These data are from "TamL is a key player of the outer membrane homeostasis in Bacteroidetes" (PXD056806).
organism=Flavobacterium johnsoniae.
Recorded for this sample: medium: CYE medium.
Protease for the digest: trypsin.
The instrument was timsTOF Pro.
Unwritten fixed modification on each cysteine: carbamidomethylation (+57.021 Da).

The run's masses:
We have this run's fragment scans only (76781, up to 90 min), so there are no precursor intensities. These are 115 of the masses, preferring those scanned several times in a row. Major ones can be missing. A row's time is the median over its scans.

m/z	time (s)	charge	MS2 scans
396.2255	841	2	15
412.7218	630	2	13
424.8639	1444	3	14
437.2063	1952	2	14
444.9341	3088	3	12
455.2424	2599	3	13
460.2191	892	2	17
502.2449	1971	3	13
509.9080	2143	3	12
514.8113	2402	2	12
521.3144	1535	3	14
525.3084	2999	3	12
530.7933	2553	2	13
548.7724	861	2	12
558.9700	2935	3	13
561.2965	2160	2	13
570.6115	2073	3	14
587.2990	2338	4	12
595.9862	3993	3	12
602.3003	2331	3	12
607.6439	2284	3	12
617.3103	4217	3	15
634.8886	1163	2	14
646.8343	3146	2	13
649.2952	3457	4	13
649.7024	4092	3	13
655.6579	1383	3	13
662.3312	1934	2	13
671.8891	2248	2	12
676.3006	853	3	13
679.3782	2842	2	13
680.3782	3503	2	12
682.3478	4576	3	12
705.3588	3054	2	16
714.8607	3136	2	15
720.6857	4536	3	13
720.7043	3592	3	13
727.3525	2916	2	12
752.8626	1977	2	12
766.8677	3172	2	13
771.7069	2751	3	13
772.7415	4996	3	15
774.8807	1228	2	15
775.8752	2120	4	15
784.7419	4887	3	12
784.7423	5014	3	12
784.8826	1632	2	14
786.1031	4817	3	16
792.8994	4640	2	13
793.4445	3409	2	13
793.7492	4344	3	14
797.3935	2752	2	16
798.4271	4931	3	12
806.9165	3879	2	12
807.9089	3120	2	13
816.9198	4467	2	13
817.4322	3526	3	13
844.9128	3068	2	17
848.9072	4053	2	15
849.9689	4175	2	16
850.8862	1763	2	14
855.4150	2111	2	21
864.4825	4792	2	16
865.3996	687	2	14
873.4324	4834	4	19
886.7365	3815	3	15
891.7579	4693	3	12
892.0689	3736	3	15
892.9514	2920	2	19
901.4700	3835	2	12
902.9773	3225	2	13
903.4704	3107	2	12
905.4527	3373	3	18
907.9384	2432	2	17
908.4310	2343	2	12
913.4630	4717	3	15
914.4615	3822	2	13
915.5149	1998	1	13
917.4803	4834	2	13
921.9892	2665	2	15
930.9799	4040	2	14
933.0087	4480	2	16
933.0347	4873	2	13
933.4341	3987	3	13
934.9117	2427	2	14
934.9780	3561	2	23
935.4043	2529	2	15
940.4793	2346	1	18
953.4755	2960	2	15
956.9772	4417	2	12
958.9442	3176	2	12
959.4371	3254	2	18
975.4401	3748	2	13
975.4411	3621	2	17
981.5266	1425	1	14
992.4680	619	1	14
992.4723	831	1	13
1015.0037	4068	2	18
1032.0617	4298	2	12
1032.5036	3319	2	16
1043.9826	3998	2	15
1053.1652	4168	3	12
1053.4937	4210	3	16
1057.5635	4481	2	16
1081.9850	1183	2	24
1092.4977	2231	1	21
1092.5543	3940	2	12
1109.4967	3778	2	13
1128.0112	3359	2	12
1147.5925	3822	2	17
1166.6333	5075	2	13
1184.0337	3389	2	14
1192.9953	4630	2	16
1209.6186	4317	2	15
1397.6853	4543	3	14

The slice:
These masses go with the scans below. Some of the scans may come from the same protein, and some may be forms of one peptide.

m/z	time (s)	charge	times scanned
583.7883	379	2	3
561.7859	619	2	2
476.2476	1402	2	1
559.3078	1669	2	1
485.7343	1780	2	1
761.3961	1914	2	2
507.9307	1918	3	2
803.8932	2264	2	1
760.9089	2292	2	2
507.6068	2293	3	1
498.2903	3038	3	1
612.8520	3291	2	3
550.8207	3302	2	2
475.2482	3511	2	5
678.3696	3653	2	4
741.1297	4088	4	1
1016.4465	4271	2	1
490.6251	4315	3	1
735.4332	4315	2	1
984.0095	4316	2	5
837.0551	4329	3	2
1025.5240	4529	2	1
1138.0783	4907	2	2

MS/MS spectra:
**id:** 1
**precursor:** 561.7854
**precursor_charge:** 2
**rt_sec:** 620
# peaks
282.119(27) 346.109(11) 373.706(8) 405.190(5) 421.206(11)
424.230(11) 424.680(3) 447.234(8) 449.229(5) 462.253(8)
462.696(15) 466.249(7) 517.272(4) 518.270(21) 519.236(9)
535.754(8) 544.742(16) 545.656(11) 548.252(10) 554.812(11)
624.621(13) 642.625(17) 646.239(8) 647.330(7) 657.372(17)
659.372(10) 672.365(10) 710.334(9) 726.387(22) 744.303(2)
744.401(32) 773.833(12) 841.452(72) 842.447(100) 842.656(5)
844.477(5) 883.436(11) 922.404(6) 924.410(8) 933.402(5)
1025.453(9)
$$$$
Proposed sequence: SGHPSPLSANR
Confidence in the match: 0.99
Protein: Uracil-DNA glycosylase (ung, A5FFT1)
Annotated peaks: {"b3": 282.119, "y4": 447.234, "y10²⁺": 518.270, "y6": 657.372, "y7-H2O": 726.387, "y7": 744.401, "y8": 841.452}

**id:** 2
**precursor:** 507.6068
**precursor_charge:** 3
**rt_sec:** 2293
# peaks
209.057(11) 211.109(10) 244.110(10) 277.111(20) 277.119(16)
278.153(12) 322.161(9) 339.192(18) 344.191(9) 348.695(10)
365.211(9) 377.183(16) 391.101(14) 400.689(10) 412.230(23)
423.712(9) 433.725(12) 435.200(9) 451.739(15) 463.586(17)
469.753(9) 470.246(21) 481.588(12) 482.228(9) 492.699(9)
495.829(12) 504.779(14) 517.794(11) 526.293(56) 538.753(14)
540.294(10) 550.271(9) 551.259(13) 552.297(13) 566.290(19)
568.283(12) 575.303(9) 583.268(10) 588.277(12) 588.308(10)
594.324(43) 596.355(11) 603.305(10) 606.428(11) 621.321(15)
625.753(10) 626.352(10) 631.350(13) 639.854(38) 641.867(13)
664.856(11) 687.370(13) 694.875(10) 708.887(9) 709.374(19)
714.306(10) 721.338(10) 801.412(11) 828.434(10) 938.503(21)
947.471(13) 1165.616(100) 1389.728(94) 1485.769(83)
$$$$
Proposed sequence: NQLNIDKTSAAFAK
Confidence in the match: 0.99
Protein: Hypothetical lipoprotein (Fjoh_4720, A5FAP7)
Annotated peaks: {"y3": 365.211, "SAAF internal": 377.183, "y8²⁺": 412.230, "y9²⁺": 469.753, "y10²⁺": 526.293, "b5-NH3": 566.290, "y6": 594.324, "y12-NH3²⁺": 631.350, "y12²⁺": 639.854, "y13-H2O²⁺": 694.875, "y9": 938.503, "y11": 1165.616, "y13-NH3": 1389.728}

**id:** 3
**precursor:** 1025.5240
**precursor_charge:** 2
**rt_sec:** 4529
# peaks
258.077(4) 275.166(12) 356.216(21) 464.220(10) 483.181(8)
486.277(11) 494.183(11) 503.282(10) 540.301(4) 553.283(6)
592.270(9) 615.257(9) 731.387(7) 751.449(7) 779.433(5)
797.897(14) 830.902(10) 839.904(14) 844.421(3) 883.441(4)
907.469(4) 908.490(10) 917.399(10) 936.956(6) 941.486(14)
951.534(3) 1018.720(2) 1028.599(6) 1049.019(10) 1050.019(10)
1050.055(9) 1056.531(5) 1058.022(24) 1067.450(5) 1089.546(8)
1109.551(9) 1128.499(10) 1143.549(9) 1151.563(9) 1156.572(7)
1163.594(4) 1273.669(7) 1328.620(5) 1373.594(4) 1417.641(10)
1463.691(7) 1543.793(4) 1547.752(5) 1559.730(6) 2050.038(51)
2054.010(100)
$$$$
Proposed sequence: ELLFIYQSDPNNPMLQK
Confidence in the match: 0.99
Protein: Hypothetical lipoprotein (Fjoh_3071, A5FFD2)
Annotated peaks: {"y2": 275.166, "b3": 356.216, "b4": 503.282, "b6": 779.433, "y7": 844.421, "y8": 941.486, "y9": 1056.531, "b9": 1109.551, "y10": 1143.549, "b12-NH3": 1417.641, "y13": 1547.752, "parent": 2050.038}

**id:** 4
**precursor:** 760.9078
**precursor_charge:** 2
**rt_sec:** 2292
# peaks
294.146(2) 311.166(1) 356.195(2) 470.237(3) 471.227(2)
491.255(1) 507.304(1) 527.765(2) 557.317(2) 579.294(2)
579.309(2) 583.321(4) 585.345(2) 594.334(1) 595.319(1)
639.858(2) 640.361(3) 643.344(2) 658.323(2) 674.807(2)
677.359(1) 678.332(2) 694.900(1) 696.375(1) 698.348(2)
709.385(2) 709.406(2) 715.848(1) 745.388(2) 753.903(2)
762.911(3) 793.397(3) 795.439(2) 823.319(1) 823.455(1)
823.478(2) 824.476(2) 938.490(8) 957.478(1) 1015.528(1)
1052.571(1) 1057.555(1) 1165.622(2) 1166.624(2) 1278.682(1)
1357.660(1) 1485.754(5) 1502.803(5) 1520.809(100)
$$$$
The same neutral mass as scan 2, in a different charge state and at about the same time. Shared peaks include that scan's y6, y9, y11 and y12²⁺.
Proposed sequence: NQLNIDKTSAAFAK
Confidence in the match: 0.90
Protein: Hypothetical lipoprotein (Fjoh_4720, A5FAP7)
Annotated peaks: {"b3": 356.195, "b4": 470.237, "b5": 583.321, "y6": 594.334, "y12²⁺": 639.858, "y7-H2O": 677.359, "b6": 698.348, "y8": 823.478, "y9": 938.490, "y11": 1165.622, "y11 13C": 1166.624, "b13-NH3": 1357.660, "parent": 1520.809}

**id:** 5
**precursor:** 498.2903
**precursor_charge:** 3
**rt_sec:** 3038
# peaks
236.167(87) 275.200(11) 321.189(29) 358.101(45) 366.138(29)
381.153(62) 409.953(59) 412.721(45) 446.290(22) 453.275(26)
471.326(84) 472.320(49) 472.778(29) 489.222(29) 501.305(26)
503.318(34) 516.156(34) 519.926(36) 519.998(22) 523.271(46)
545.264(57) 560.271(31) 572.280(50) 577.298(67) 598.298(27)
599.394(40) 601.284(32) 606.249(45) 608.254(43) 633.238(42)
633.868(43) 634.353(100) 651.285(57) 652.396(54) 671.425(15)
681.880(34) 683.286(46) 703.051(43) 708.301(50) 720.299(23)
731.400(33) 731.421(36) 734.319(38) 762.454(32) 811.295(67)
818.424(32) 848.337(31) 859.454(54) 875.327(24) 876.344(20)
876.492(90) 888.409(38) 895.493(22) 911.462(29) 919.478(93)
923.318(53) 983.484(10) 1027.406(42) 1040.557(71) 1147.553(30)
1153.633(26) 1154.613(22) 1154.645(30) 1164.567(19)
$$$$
Proposed sequence: LLINYNYQPVKK
Confidence in the match: 0.90
Protein: Hypothetical lipoprotein (Fjoh_3071, A5FFD2)
Annotated peaks: {"y4²⁺": 236.167, "y4": 471.326, "y9²⁺": 577.298, "y5": 599.394, "y11-NH3²⁺": 681.880, "b6": 731.400, "y6": 762.454, "y7-NH3": 859.454, "y7": 876.492}

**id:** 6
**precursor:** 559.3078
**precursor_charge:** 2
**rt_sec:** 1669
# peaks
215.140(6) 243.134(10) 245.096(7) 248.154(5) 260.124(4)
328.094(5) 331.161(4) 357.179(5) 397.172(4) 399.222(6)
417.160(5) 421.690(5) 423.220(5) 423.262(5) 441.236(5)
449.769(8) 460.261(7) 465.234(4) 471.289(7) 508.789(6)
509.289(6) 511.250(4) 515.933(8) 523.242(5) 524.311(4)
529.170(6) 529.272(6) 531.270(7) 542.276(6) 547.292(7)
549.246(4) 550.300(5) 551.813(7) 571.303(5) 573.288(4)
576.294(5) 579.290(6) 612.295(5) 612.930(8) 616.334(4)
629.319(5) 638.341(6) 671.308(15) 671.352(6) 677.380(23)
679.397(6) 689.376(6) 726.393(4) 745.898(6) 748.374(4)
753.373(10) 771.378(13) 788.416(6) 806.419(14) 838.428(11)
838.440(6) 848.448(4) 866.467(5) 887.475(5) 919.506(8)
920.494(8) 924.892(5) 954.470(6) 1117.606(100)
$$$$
Proposed sequence: TPIETSAAISK
Confidence in the match: 0.50
Other possibilities: TPLETSAAISK (confidence 0.50)
Protein: Type IV secretory pathway, VirJ component (SAMN05444388_104401, A0A1M5N351)
Annotated peaks, taking the likeliest candidate: {"TSA internal": 260.124, "TSAA internal": 331.161, "b4-H2O": 423.220, "b4": 441.236, "y9²⁺": 460.261, "y5-H2O": 471.289, "y10²⁺": 508.789, "y10²⁺ 13C": 509.289, "b5": 542.276, "parent-H2O²⁺": 550.300, "b6": 629.319, "y7": 677.380, "b8-H2O": 753.373, "b8": 771.378, "y8-H2O": 788.416, "y8": 806.419, "b9-H2O": 866.467, "y9": 919.506, "parent": 1117.606}

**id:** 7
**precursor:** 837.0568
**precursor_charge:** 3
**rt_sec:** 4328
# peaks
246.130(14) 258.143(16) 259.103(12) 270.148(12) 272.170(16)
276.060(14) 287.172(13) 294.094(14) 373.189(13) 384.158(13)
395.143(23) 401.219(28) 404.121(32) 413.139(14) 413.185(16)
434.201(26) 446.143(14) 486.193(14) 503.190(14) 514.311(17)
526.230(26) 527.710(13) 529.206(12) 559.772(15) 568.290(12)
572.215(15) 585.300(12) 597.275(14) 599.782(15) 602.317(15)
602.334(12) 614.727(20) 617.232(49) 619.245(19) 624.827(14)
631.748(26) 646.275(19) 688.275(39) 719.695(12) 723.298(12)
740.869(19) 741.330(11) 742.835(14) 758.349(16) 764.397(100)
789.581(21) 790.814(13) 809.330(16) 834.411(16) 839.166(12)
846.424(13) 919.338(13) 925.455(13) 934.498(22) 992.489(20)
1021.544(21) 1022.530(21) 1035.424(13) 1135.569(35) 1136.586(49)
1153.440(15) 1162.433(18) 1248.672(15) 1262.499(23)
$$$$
Proposed sequence: NNDCIAACDQVINSGLYSIEPR
Confidence in the match: 0.99
Protein: RagB/SusD domain protein (Fjoh_3126, A5FF76)
Annotated peaks: {"SGL internal": 258.143, "NSG internal": 259.103, "y2": 272.170, "y3": 401.219, "CDQ internal": 404.121, "NDCI internal": 503.190, "y10-NH3²⁺": 559.772, "y10²⁺": 568.290, "b5": 617.232, "y11²⁺": 624.827, "b6": 688.275, "y6": 764.397, "b8": 919.338, "y8": 934.498, "y9": 1021.544, "y10": 1135.569, "b10": 1162.433, "y11": 1248.672}

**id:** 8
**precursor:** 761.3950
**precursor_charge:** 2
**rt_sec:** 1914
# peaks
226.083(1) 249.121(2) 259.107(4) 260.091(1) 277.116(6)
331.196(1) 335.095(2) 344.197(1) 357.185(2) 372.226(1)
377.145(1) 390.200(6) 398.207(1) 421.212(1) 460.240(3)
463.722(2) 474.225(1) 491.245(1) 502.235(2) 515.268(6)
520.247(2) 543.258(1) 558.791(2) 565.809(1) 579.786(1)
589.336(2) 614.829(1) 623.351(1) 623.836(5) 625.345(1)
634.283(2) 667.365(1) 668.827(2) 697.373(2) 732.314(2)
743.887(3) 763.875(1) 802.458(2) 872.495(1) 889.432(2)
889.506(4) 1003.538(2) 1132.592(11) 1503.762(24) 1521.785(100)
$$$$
Proposed sequence: EFIENSTLKESPK
Confidence in the match: 0.99
Protein: Ferritin, Dps family protein (Fjoh_2320, A5FHH9)
Annotated peaks: {"a2": 249.121, "b2-H2O": 259.107, "b2": 277.116, "y3": 331.196, "b3": 390.200, "y4": 460.240, "y11-NH3²⁺": 614.829, "y7": 802.458, "y8": 889.506, "y9": 1003.538, "y10": 1132.592}

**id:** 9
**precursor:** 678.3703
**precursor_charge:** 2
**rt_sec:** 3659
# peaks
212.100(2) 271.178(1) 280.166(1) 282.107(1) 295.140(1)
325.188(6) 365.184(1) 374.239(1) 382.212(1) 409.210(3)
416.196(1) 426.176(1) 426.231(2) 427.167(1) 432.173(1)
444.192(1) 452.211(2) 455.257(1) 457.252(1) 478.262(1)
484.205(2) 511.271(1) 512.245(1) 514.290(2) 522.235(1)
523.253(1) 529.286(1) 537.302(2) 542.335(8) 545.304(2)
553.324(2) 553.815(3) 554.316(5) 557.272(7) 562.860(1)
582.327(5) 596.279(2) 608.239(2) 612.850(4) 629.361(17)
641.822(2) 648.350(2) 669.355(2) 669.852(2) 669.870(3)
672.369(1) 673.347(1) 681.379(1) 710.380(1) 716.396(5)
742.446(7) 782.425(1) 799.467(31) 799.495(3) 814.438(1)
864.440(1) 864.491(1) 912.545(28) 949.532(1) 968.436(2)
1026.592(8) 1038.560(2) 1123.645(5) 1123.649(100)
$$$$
Proposed sequence: MTPNIGISPANLK
Confidence in the match: 0.99
Protein: Ferritin, Dps family protein (Fjoh_2320, A5FHH9)
Annotated peaks: {"PNI internal": 325.188, "y3": 374.239, "a4": 416.196, "b4-H2O": 426.176, "TPNI internal": 426.231, "b4-NH3": 427.167, "b4": 444.192, "y5": 542.335, "y11-H2O²⁺": 553.324, "y11-NH3²⁺": 553.815, "b5": 557.272, "PNIGIS internal": 582.327, "b6-H2O": 596.279, "y12²⁺": 612.850, "y6": 629.361, "parent-NH3²⁺": 669.852, "y7": 742.446, "y8": 799.467, "y9": 912.545, "y10": 1026.592, "y11": 1123.649}

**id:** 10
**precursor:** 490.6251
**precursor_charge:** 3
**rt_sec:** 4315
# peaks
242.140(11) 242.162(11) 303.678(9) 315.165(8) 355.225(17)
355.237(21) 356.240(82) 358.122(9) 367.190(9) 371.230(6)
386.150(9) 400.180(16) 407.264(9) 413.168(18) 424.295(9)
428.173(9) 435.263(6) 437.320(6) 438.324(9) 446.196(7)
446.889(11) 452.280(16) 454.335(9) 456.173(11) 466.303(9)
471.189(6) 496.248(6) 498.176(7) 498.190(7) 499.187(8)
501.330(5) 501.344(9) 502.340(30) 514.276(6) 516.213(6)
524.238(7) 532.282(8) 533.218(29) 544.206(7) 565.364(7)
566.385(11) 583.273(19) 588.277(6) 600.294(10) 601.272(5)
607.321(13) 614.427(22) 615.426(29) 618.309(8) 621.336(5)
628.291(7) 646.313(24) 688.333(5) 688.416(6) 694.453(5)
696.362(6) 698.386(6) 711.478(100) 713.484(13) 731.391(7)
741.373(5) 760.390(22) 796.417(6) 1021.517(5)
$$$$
Proposed sequence: SKDDISIPIIQLK
Confidence in the match: 0.90
Protein: Hypothetical lipoprotein (Fjoh_4720, A5FAP7)
Annotated peaks: {"IIQ internal": 355.237, "y6²⁺": 356.240, "y3-NH3": 371.230, "b4-H2O": 428.173, "b4": 446.196, "y4": 501.344, "y5": 614.427, "b6-H2O": 628.291, "b6": 646.313, "y6-NH3": 694.453, "y6": 711.478, "b7-H2O": 741.373}

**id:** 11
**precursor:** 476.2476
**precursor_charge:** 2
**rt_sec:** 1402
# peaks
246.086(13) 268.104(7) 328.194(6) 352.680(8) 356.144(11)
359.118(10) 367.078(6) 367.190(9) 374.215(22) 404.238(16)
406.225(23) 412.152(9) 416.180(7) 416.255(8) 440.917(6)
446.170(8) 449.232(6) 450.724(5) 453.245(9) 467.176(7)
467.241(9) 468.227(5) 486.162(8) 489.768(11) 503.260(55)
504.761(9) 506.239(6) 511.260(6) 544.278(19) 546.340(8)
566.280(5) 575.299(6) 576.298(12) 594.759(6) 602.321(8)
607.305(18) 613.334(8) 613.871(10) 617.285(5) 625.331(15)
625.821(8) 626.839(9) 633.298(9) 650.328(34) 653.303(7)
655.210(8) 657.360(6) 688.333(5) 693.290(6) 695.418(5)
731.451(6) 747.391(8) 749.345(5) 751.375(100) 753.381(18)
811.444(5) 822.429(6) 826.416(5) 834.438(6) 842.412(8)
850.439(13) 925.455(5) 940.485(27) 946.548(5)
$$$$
Proposed sequence: TVTFEAGAR
Confidence in the match: 0.99
Protein: Hypothetical lipoprotein (Fjoh_4720, A5FAP7)
Annotated peaks: {"y7-H2O²⁺": 367.190, "y4": 374.215, "b4": 449.232, "parent-H2O²⁺": 467.241, "y5": 503.260, "y6-NH3": 633.298, "y6": 650.328, "b7-H2O": 688.333, "y7": 751.375, "y8": 850.439}

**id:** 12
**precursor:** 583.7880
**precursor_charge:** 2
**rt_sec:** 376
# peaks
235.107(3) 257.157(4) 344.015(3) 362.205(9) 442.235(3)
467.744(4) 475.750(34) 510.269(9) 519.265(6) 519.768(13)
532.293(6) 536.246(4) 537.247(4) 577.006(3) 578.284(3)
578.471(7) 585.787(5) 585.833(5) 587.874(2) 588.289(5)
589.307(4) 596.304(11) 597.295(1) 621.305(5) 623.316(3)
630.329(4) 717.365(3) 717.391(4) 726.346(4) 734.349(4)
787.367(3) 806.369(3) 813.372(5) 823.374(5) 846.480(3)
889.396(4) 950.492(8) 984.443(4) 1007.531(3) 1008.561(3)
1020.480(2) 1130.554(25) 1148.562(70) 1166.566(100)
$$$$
Proposed sequence: ESPKEYASQK
Confidence in the match: 0.99
Protein: Ferritin, Dps family protein (Fjoh_2320, A5FHH9)
Annotated peaks: {"y3": 362.205, "b4": 442.235, "y8²⁺": 475.750, "y9-H2O²⁺": 510.269, "y9²⁺": 519.265, "y5-H2O": 578.284, "y5": 596.304, "b6": 734.349, "b7-H2O": 787.367, "y8": 950.492, "b9": 1020.480, "parent": 1166.566}

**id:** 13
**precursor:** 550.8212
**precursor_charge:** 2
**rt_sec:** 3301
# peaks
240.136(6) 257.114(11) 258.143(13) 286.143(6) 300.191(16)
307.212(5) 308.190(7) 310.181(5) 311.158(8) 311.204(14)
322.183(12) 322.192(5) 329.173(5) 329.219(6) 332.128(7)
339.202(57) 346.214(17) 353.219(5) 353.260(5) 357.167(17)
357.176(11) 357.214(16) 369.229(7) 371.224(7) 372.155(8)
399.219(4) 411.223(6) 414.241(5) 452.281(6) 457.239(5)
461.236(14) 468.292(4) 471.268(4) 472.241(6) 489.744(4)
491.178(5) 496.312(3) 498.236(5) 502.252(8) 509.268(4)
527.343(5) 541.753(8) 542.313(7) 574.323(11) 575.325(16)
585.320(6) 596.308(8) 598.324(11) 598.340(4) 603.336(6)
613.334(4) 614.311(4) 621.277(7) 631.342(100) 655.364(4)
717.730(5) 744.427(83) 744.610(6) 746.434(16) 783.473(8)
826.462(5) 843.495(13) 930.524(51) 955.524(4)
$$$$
Proposed sequence: GISVIGLDAQK
Confidence in the match: 0.99
Protein: Type IV secretory pathway, VirJ component (SAMN05444388_104401, A0A1M5N351)
Annotated peaks: {"b3-H2O": 240.136, "b3": 258.143, "ISV internal": 300.191, "a4": 329.219, "b4-H2O": 339.202, "y3": 346.214, "GLDA internal": 357.176, "b4": 357.214, "b5-H2O": 452.281, "y4": 461.236, "parent-NH3²⁺": 542.313, "y5": 574.323, "y6-H2O": 613.334, "y6-NH3": 614.311, "y6": 631.342, "y7": 744.427, "b9": 826.462, "y8": 843.495, "y9": 930.524}

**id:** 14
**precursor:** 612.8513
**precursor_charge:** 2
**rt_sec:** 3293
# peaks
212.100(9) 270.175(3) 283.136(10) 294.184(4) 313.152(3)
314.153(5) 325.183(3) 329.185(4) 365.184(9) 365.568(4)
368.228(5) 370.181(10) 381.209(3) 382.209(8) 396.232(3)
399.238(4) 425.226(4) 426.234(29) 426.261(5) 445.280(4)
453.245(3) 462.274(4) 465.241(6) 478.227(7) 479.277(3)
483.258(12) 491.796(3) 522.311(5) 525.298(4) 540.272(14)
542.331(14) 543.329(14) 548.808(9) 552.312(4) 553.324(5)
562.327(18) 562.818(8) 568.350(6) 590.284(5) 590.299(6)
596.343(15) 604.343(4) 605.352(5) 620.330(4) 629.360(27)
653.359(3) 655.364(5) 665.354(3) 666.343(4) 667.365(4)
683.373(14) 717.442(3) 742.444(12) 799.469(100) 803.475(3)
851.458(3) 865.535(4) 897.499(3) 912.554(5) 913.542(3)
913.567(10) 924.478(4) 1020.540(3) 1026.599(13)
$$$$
Against scan 9, this peptide measures about 131.04 Da lighter. Recurring here: that scan's y5, y6, y7, y8, y9 and y10. Shifted by that mass: that scan's b4 to 313.152 (b3 here), b5 to 426.234 (b4 here).
Proposed sequence: TPNIGISPANLK
Confidence in the match: 0.99
Protein: Ferritin, Dps family protein (Fjoh_2320, A5FHH9)
Annotated peaks: {"b3": 313.152, "PNIG internal": 382.209, "b4": 426.234, "y4": 445.280, "b5-H2O": 465.241, "b5": 483.258, "y5-NH3": 525.298, "y5": 542.331, "y11-H2O²⁺": 553.324, "y11²⁺": 562.327, "a6": 568.350, "b6": 596.343, "parent-NH3²⁺": 604.343, "y6": 629.360, "b7-H2O": 665.354, "b7-NH3": 666.343, "b7": 683.373, "y7": 742.444, "y8": 799.469, "b9": 851.458, "y9": 912.554, "y10": 1026.599}

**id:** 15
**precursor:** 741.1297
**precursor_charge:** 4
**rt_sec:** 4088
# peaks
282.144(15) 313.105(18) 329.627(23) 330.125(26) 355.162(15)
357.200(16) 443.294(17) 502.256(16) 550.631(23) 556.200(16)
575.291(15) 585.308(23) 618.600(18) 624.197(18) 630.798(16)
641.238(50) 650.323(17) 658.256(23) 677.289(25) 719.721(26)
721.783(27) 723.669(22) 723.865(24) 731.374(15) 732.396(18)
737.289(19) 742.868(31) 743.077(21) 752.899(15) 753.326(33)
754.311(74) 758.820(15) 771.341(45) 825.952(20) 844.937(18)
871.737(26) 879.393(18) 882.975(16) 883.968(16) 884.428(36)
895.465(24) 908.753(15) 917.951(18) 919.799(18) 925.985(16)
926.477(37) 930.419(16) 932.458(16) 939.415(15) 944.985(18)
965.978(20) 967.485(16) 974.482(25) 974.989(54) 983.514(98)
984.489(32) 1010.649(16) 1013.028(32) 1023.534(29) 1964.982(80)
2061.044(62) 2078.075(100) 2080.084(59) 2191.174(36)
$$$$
Proposed sequence: GNSNNGNILINSNNGEALKELYEDKIK
Confidence in the match: 0.60
Protein: Transcriptional regulator, XRE family (Fjoh_4208, A5FC55), if the peptide is right
Annotated peaks: {"y14³⁺": 550.631, "b7-NH3": 641.238, "b7": 658.256, "b8-H2O": 753.326, "b8-NH3": 754.311, "b8": 771.341, "b9": 884.428, "y16²⁺": 925.985, "y17-NH3²⁺": 974.482, "y17-NH3²⁺ 13C": 974.989, "y17": 1964.982, "y18-NH3": 2061.044, "y18": 2078.075, "y19": 2191.174}

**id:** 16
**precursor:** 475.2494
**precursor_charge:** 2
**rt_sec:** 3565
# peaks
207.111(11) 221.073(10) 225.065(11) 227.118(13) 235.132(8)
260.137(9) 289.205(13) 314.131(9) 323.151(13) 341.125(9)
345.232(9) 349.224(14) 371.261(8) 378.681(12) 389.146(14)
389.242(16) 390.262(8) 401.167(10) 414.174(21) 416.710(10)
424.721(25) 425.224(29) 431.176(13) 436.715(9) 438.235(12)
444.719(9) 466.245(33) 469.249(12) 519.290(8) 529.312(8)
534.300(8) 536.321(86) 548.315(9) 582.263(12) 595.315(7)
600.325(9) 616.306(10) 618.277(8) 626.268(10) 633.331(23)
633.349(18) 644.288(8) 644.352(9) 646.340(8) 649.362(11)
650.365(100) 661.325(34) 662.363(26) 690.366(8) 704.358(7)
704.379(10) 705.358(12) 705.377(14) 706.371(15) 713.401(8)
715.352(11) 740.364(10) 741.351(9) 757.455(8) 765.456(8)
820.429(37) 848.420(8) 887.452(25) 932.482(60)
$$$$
Proposed sequence: none found

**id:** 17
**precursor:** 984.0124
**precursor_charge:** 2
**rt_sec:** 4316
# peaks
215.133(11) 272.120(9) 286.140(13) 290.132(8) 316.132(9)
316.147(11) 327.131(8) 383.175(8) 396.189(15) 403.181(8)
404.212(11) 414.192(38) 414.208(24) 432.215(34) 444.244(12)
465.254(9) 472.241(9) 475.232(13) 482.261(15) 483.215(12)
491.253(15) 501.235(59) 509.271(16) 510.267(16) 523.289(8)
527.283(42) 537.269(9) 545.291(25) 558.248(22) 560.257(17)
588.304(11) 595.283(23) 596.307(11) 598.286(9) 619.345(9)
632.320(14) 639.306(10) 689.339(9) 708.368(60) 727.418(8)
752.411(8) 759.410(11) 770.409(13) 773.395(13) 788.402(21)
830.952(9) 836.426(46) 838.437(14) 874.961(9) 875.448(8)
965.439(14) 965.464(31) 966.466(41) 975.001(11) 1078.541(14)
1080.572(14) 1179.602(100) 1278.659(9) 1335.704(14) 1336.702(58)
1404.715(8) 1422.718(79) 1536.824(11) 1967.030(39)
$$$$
Proposed sequence: TTSAALSGVTLEQLYQER
Confidence in the match: 0.99
Protein: RagB/SusD domain protein (Fjoh_3126, A5FF76)
Annotated peaks: {"b3-H2O": 272.120, "b3": 290.132, "a5": 404.212, "b5-H2O": 414.192, "y3-H2O": 414.208, "b5": 432.215, "TLEQ internal": 472.241, "b6-H2O": 527.283, "b6": 545.291, "y4": 595.283, "b7": 632.320, "b8": 689.339, "y5": 708.368, "y13-H2O²⁺": 759.410, "b9-H2O": 770.409, "b9": 788.402, "y6": 836.426, "y7": 965.464, "parent-H2O²⁺": 975.001, "y8": 1078.541, "y9": 1179.602, "y10": 1278.659, "y11": 1335.704, "y12-H2O": 1404.715, "y12": 1422.718}

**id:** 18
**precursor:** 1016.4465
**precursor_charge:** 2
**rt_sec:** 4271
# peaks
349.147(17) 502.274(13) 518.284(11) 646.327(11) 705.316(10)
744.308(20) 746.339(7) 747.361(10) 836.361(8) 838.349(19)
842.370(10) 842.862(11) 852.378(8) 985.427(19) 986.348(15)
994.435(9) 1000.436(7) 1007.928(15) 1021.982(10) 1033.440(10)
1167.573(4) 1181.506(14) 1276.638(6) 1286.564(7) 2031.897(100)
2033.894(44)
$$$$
Proposed sequence: AYNPVCFFGTEEDPETR
Confidence in the match: 0.90
Protein: Type IV secretory pathway, VirJ component (SAMN05444388_104401, A0A1M5N351)
Annotated peaks: {"b3": 349.147, "b6": 705.316, "y12²⁺": 744.308, "y6": 746.339, "y14²⁺": 842.370, "b7": 852.378, "parent-NH3²⁺": 1007.928, "y9": 1033.440, "b11": 1286.564, "parent": 2031.897}

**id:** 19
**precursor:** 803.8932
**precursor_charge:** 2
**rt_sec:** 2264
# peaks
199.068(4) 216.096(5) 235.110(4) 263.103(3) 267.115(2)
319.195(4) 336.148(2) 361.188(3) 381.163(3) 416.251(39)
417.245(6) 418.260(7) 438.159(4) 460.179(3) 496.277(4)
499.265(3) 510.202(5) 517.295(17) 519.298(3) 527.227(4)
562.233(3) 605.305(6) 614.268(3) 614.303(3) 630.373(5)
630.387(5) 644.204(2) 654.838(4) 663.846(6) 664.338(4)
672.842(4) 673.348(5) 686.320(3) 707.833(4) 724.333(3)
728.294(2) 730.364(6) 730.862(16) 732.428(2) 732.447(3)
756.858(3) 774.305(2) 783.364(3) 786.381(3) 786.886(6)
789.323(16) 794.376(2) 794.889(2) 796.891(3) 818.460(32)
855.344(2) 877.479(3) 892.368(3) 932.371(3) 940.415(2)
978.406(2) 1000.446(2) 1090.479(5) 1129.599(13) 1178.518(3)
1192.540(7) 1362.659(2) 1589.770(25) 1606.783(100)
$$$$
Proposed sequence: no confident match

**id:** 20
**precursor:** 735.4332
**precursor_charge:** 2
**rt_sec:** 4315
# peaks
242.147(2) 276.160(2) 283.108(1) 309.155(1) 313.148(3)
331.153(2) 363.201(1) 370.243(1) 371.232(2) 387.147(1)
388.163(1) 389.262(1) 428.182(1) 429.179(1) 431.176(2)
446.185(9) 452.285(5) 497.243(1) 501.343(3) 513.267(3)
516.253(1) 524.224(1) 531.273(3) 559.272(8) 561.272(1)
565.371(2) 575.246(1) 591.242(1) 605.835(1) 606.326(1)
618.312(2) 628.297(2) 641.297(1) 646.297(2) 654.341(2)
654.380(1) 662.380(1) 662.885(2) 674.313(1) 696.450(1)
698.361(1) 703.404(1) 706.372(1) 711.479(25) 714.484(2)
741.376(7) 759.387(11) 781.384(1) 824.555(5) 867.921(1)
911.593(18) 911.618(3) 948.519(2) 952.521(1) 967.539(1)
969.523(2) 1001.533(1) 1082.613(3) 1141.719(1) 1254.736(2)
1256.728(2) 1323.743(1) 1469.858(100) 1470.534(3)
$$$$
The same neutral mass as scan 10, at another charge and at about the same time. Recurring here: scan 10's b4, b6, y4 and y6.
Proposed sequence: SKDDISIPIIQLK
Confidence in the match: 0.99
Protein: Hypothetical lipoprotein (Fjoh_4720, A5FAP7)
Annotated peaks: {"b3-H2O": 313.148, "y3-H2O": 370.243, "y3-NH3": 371.232, "b4-H2O": 428.182, "DDIS internal": 431.176, "b4": 446.185, "PIIQ internal": 452.285, "y4": 501.343, "a5": 531.273, "b5": 559.272, "PIIQL internal": 565.371, "b11²⁺": 605.835, "a6": 618.312, "b6-H2O": 628.297, "b6": 646.297, "b12²⁺": 662.380, "b12²⁺ 13C": 662.885, "y6": 711.479, "b7-H2O": 741.376, "b7": 759.387, "y7": 824.555, "y8": 911.593, "b9": 969.523, "b10": 1082.613, "y11": 1254.736, "b12": 1323.743, "parent": 1469.858}

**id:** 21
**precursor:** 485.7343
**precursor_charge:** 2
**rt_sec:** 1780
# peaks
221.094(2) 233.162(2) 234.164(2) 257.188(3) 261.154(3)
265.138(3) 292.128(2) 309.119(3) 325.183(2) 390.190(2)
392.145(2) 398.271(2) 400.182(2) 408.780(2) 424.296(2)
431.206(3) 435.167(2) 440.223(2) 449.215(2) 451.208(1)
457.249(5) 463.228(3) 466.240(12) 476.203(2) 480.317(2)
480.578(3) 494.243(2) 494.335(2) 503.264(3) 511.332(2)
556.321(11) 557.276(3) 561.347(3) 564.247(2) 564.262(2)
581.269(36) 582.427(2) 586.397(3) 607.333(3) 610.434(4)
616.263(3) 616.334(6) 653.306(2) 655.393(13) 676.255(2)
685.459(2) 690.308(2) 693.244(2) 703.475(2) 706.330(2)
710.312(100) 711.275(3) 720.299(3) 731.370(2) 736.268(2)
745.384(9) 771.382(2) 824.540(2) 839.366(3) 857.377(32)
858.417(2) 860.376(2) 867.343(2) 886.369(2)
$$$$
Proposed sequence: LFEDQYR
Confidence in the match: 0.99
Protein: Ferritin, Dps family protein (Fjoh_2320, A5FHH9)
Annotated peaks: {"a2": 233.162, "QY internal": 292.128, "FED internal": 392.145, "y3-NH3": 449.215, "y3": 466.240, "y4-NH3": 564.247, "y4": 581.269, "b5-NH3": 616.263, "y5": 710.312, "y6-H2O": 839.366, "y6": 857.377}

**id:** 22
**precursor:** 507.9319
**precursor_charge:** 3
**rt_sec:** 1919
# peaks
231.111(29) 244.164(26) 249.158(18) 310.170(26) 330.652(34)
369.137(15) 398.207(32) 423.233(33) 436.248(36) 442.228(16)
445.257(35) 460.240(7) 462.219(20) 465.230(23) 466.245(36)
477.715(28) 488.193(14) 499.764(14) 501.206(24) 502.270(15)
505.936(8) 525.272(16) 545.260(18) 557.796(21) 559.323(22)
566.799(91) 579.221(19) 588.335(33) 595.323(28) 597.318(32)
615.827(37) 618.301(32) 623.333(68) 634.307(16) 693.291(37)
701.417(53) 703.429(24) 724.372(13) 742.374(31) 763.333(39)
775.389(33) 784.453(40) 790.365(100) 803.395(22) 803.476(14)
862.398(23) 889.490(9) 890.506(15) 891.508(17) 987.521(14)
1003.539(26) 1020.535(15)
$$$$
Same neutral mass as scan 8, at another charge and at about the same time. Shared peaks include that scan's y4, y8 and y9.
Proposed sequence: EFIENSTLKESPK
Confidence in the match: 0.99
Protein: Ferritin, Dps family protein (Fjoh_2320, A5FHH9)
Annotated peaks: {"y2": 244.164, "y8-H2O²⁺": 436.248, "y4-H2O": 442.228, "y8²⁺": 445.257, "y4": 460.240, "y9²⁺": 502.270, "y10-H2O²⁺": 557.796, "y10²⁺": 566.799, "y5": 588.335, "y11²⁺": 623.333, "y6": 701.417, "y7-H2O": 784.453, "y8": 889.490, "y9": 1003.539}

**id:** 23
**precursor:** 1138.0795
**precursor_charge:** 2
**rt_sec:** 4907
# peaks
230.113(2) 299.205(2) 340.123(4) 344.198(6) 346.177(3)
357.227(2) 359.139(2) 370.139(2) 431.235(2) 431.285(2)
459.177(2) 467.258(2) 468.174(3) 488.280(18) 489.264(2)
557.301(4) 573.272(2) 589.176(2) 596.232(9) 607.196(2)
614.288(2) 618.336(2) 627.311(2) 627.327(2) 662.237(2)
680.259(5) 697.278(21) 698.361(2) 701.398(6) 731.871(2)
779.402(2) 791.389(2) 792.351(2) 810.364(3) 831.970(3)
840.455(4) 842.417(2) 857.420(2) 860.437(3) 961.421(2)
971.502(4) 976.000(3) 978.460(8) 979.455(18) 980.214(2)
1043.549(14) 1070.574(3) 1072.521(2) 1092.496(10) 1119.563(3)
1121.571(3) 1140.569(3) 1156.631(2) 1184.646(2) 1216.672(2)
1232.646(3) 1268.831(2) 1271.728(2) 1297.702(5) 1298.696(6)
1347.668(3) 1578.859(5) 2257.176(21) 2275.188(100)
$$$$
Proposed sequence: VFPIPTNAMVLNPALTQNDGY
Confidence in the match: 0.99
Protein: RagB/SusD domain protein (Fjoh_3126, A5FF76)
Annotated peaks: {"b3": 344.198, "y4": 468.174, "y5": 596.232, "y6-NH3": 680.259, "y6": 697.278, "y7-H2O": 792.351, "y7": 810.364, "b8": 840.455, "y9-NH3": 961.421, "b9": 971.502, "y9": 978.460, "b10": 1070.574, "y10": 1092.496, "b12": 1297.702, "b12 13C": 1298.696, "b15": 1578.859}
Another precursor seems to contribute: VAGVTESSFQLIDNINVGGQVK, 2+, precursor 1138.10. Ions: y5 488.280, y7 701.398, y10 1043.549, b11 1119.563, y11 1156.631

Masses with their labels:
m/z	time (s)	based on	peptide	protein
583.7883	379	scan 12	ESPKEYASQK	Ferritin, Dps family protein (A5FHH9)
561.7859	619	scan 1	SGHPSPLSANR	ung
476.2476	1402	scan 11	TVTFEAGAR	Hypothetical lipoprotein (A5FAP7)
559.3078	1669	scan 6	TPIETSAAISK (I or L uncertain)	Type IV secretory pathway, VirJ component (A0A1M5N351)
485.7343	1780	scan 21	LFEDQYR	Ferritin, Dps family protein (A5FHH9)
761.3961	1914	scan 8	EFIENSTLKESPK	Ferritin, Dps family protein (A5FHH9)
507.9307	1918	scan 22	EFIENSTLKESPK	Ferritin, Dps family protein (A5FHH9)
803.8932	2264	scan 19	unknown	-
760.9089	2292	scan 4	NQLNIDKTSAAFAK	Hypothetical lipoprotein (A5FAP7)
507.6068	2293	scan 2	NQLNIDKTSAAFAK	Hypothetical lipoprotein (A5FAP7)
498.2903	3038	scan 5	LLINYNYQPVKK	Hypothetical lipoprotein (A5FFD2)
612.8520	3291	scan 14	TPNIGISPANLK	Ferritin, Dps family protein (A5FHH9)
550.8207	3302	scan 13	GISVIGLDAQK	Type IV secretory pathway, VirJ component (A0A1M5N351)
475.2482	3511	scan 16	unknown	-
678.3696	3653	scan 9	MTPNIGISPANLK	Ferritin, Dps family protein (A5FHH9)
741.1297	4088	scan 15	GNSNNGNILINSNNGEALKELYEDKIK (uncertain)	Transcriptional regulator, XRE family (A5FC55), if the peptide is right
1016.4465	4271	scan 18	AYNPVCFFGTEEDPETR	Type IV secretory pathway, VirJ component (A0A1M5N351)
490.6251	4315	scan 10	SKDDISIPIIQLK	Hypothetical lipoprotein (A5FAP7)
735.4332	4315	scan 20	SKDDISIPIIQLK	Hypothetical lipoprotein (A5FAP7)
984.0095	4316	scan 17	TTSAALSGVTLEQLYQER	RagB/SusD domain protein (A5FF76)
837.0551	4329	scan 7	NNDCIAACDQVINSGLYSIEPR	RagB/SusD domain protein (A5FF76)
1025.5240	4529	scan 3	ELLFIYQSDPNNPMLQK	Hypothetical lipoprotein (A5FFD2)
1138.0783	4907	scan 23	VFPIPTNAMVLNPALTQNDGY	RagB/SusD domain protein (A5FF76)

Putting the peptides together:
- Scans 2, 4, 10, 11 and 20: 3 peptides of Hypothetical lipoprotein (Fjoh_4720, A5FAP7). These scans cover residues 61-73, 210-218 and 457-470 of its 503 residues.
- Scans 3 and 5: 2 peptides of Hypothetical lipoprotein (Fjoh_3071, A5FFD2). These scans cover residues 138-149 and 167-183 of its 446 residues.
- Scans 6, 13 and 18: 3 peptides of Type IV secretory pathway, VirJ component (SAMN05444388_104401, A0A1M5N351). These scans cover residues 315-325, 332-342 and 425-441 of its 476 residues.
- Scans 7, 17 and 23: 3 peptides of RagB/SusD domain protein (Fjoh_3126, A5FF76). These scans cover residues 232-253, 464-481 and 517-537 of its 537 residues.
- Scans 8, 9, 12, 14, 21 and 22: 5 peptides of Ferritin, Dps family protein (Fjoh_2320, A5FHH9). These scans cover residues 1-13, 51-57 and 83-101 of its 157 residues.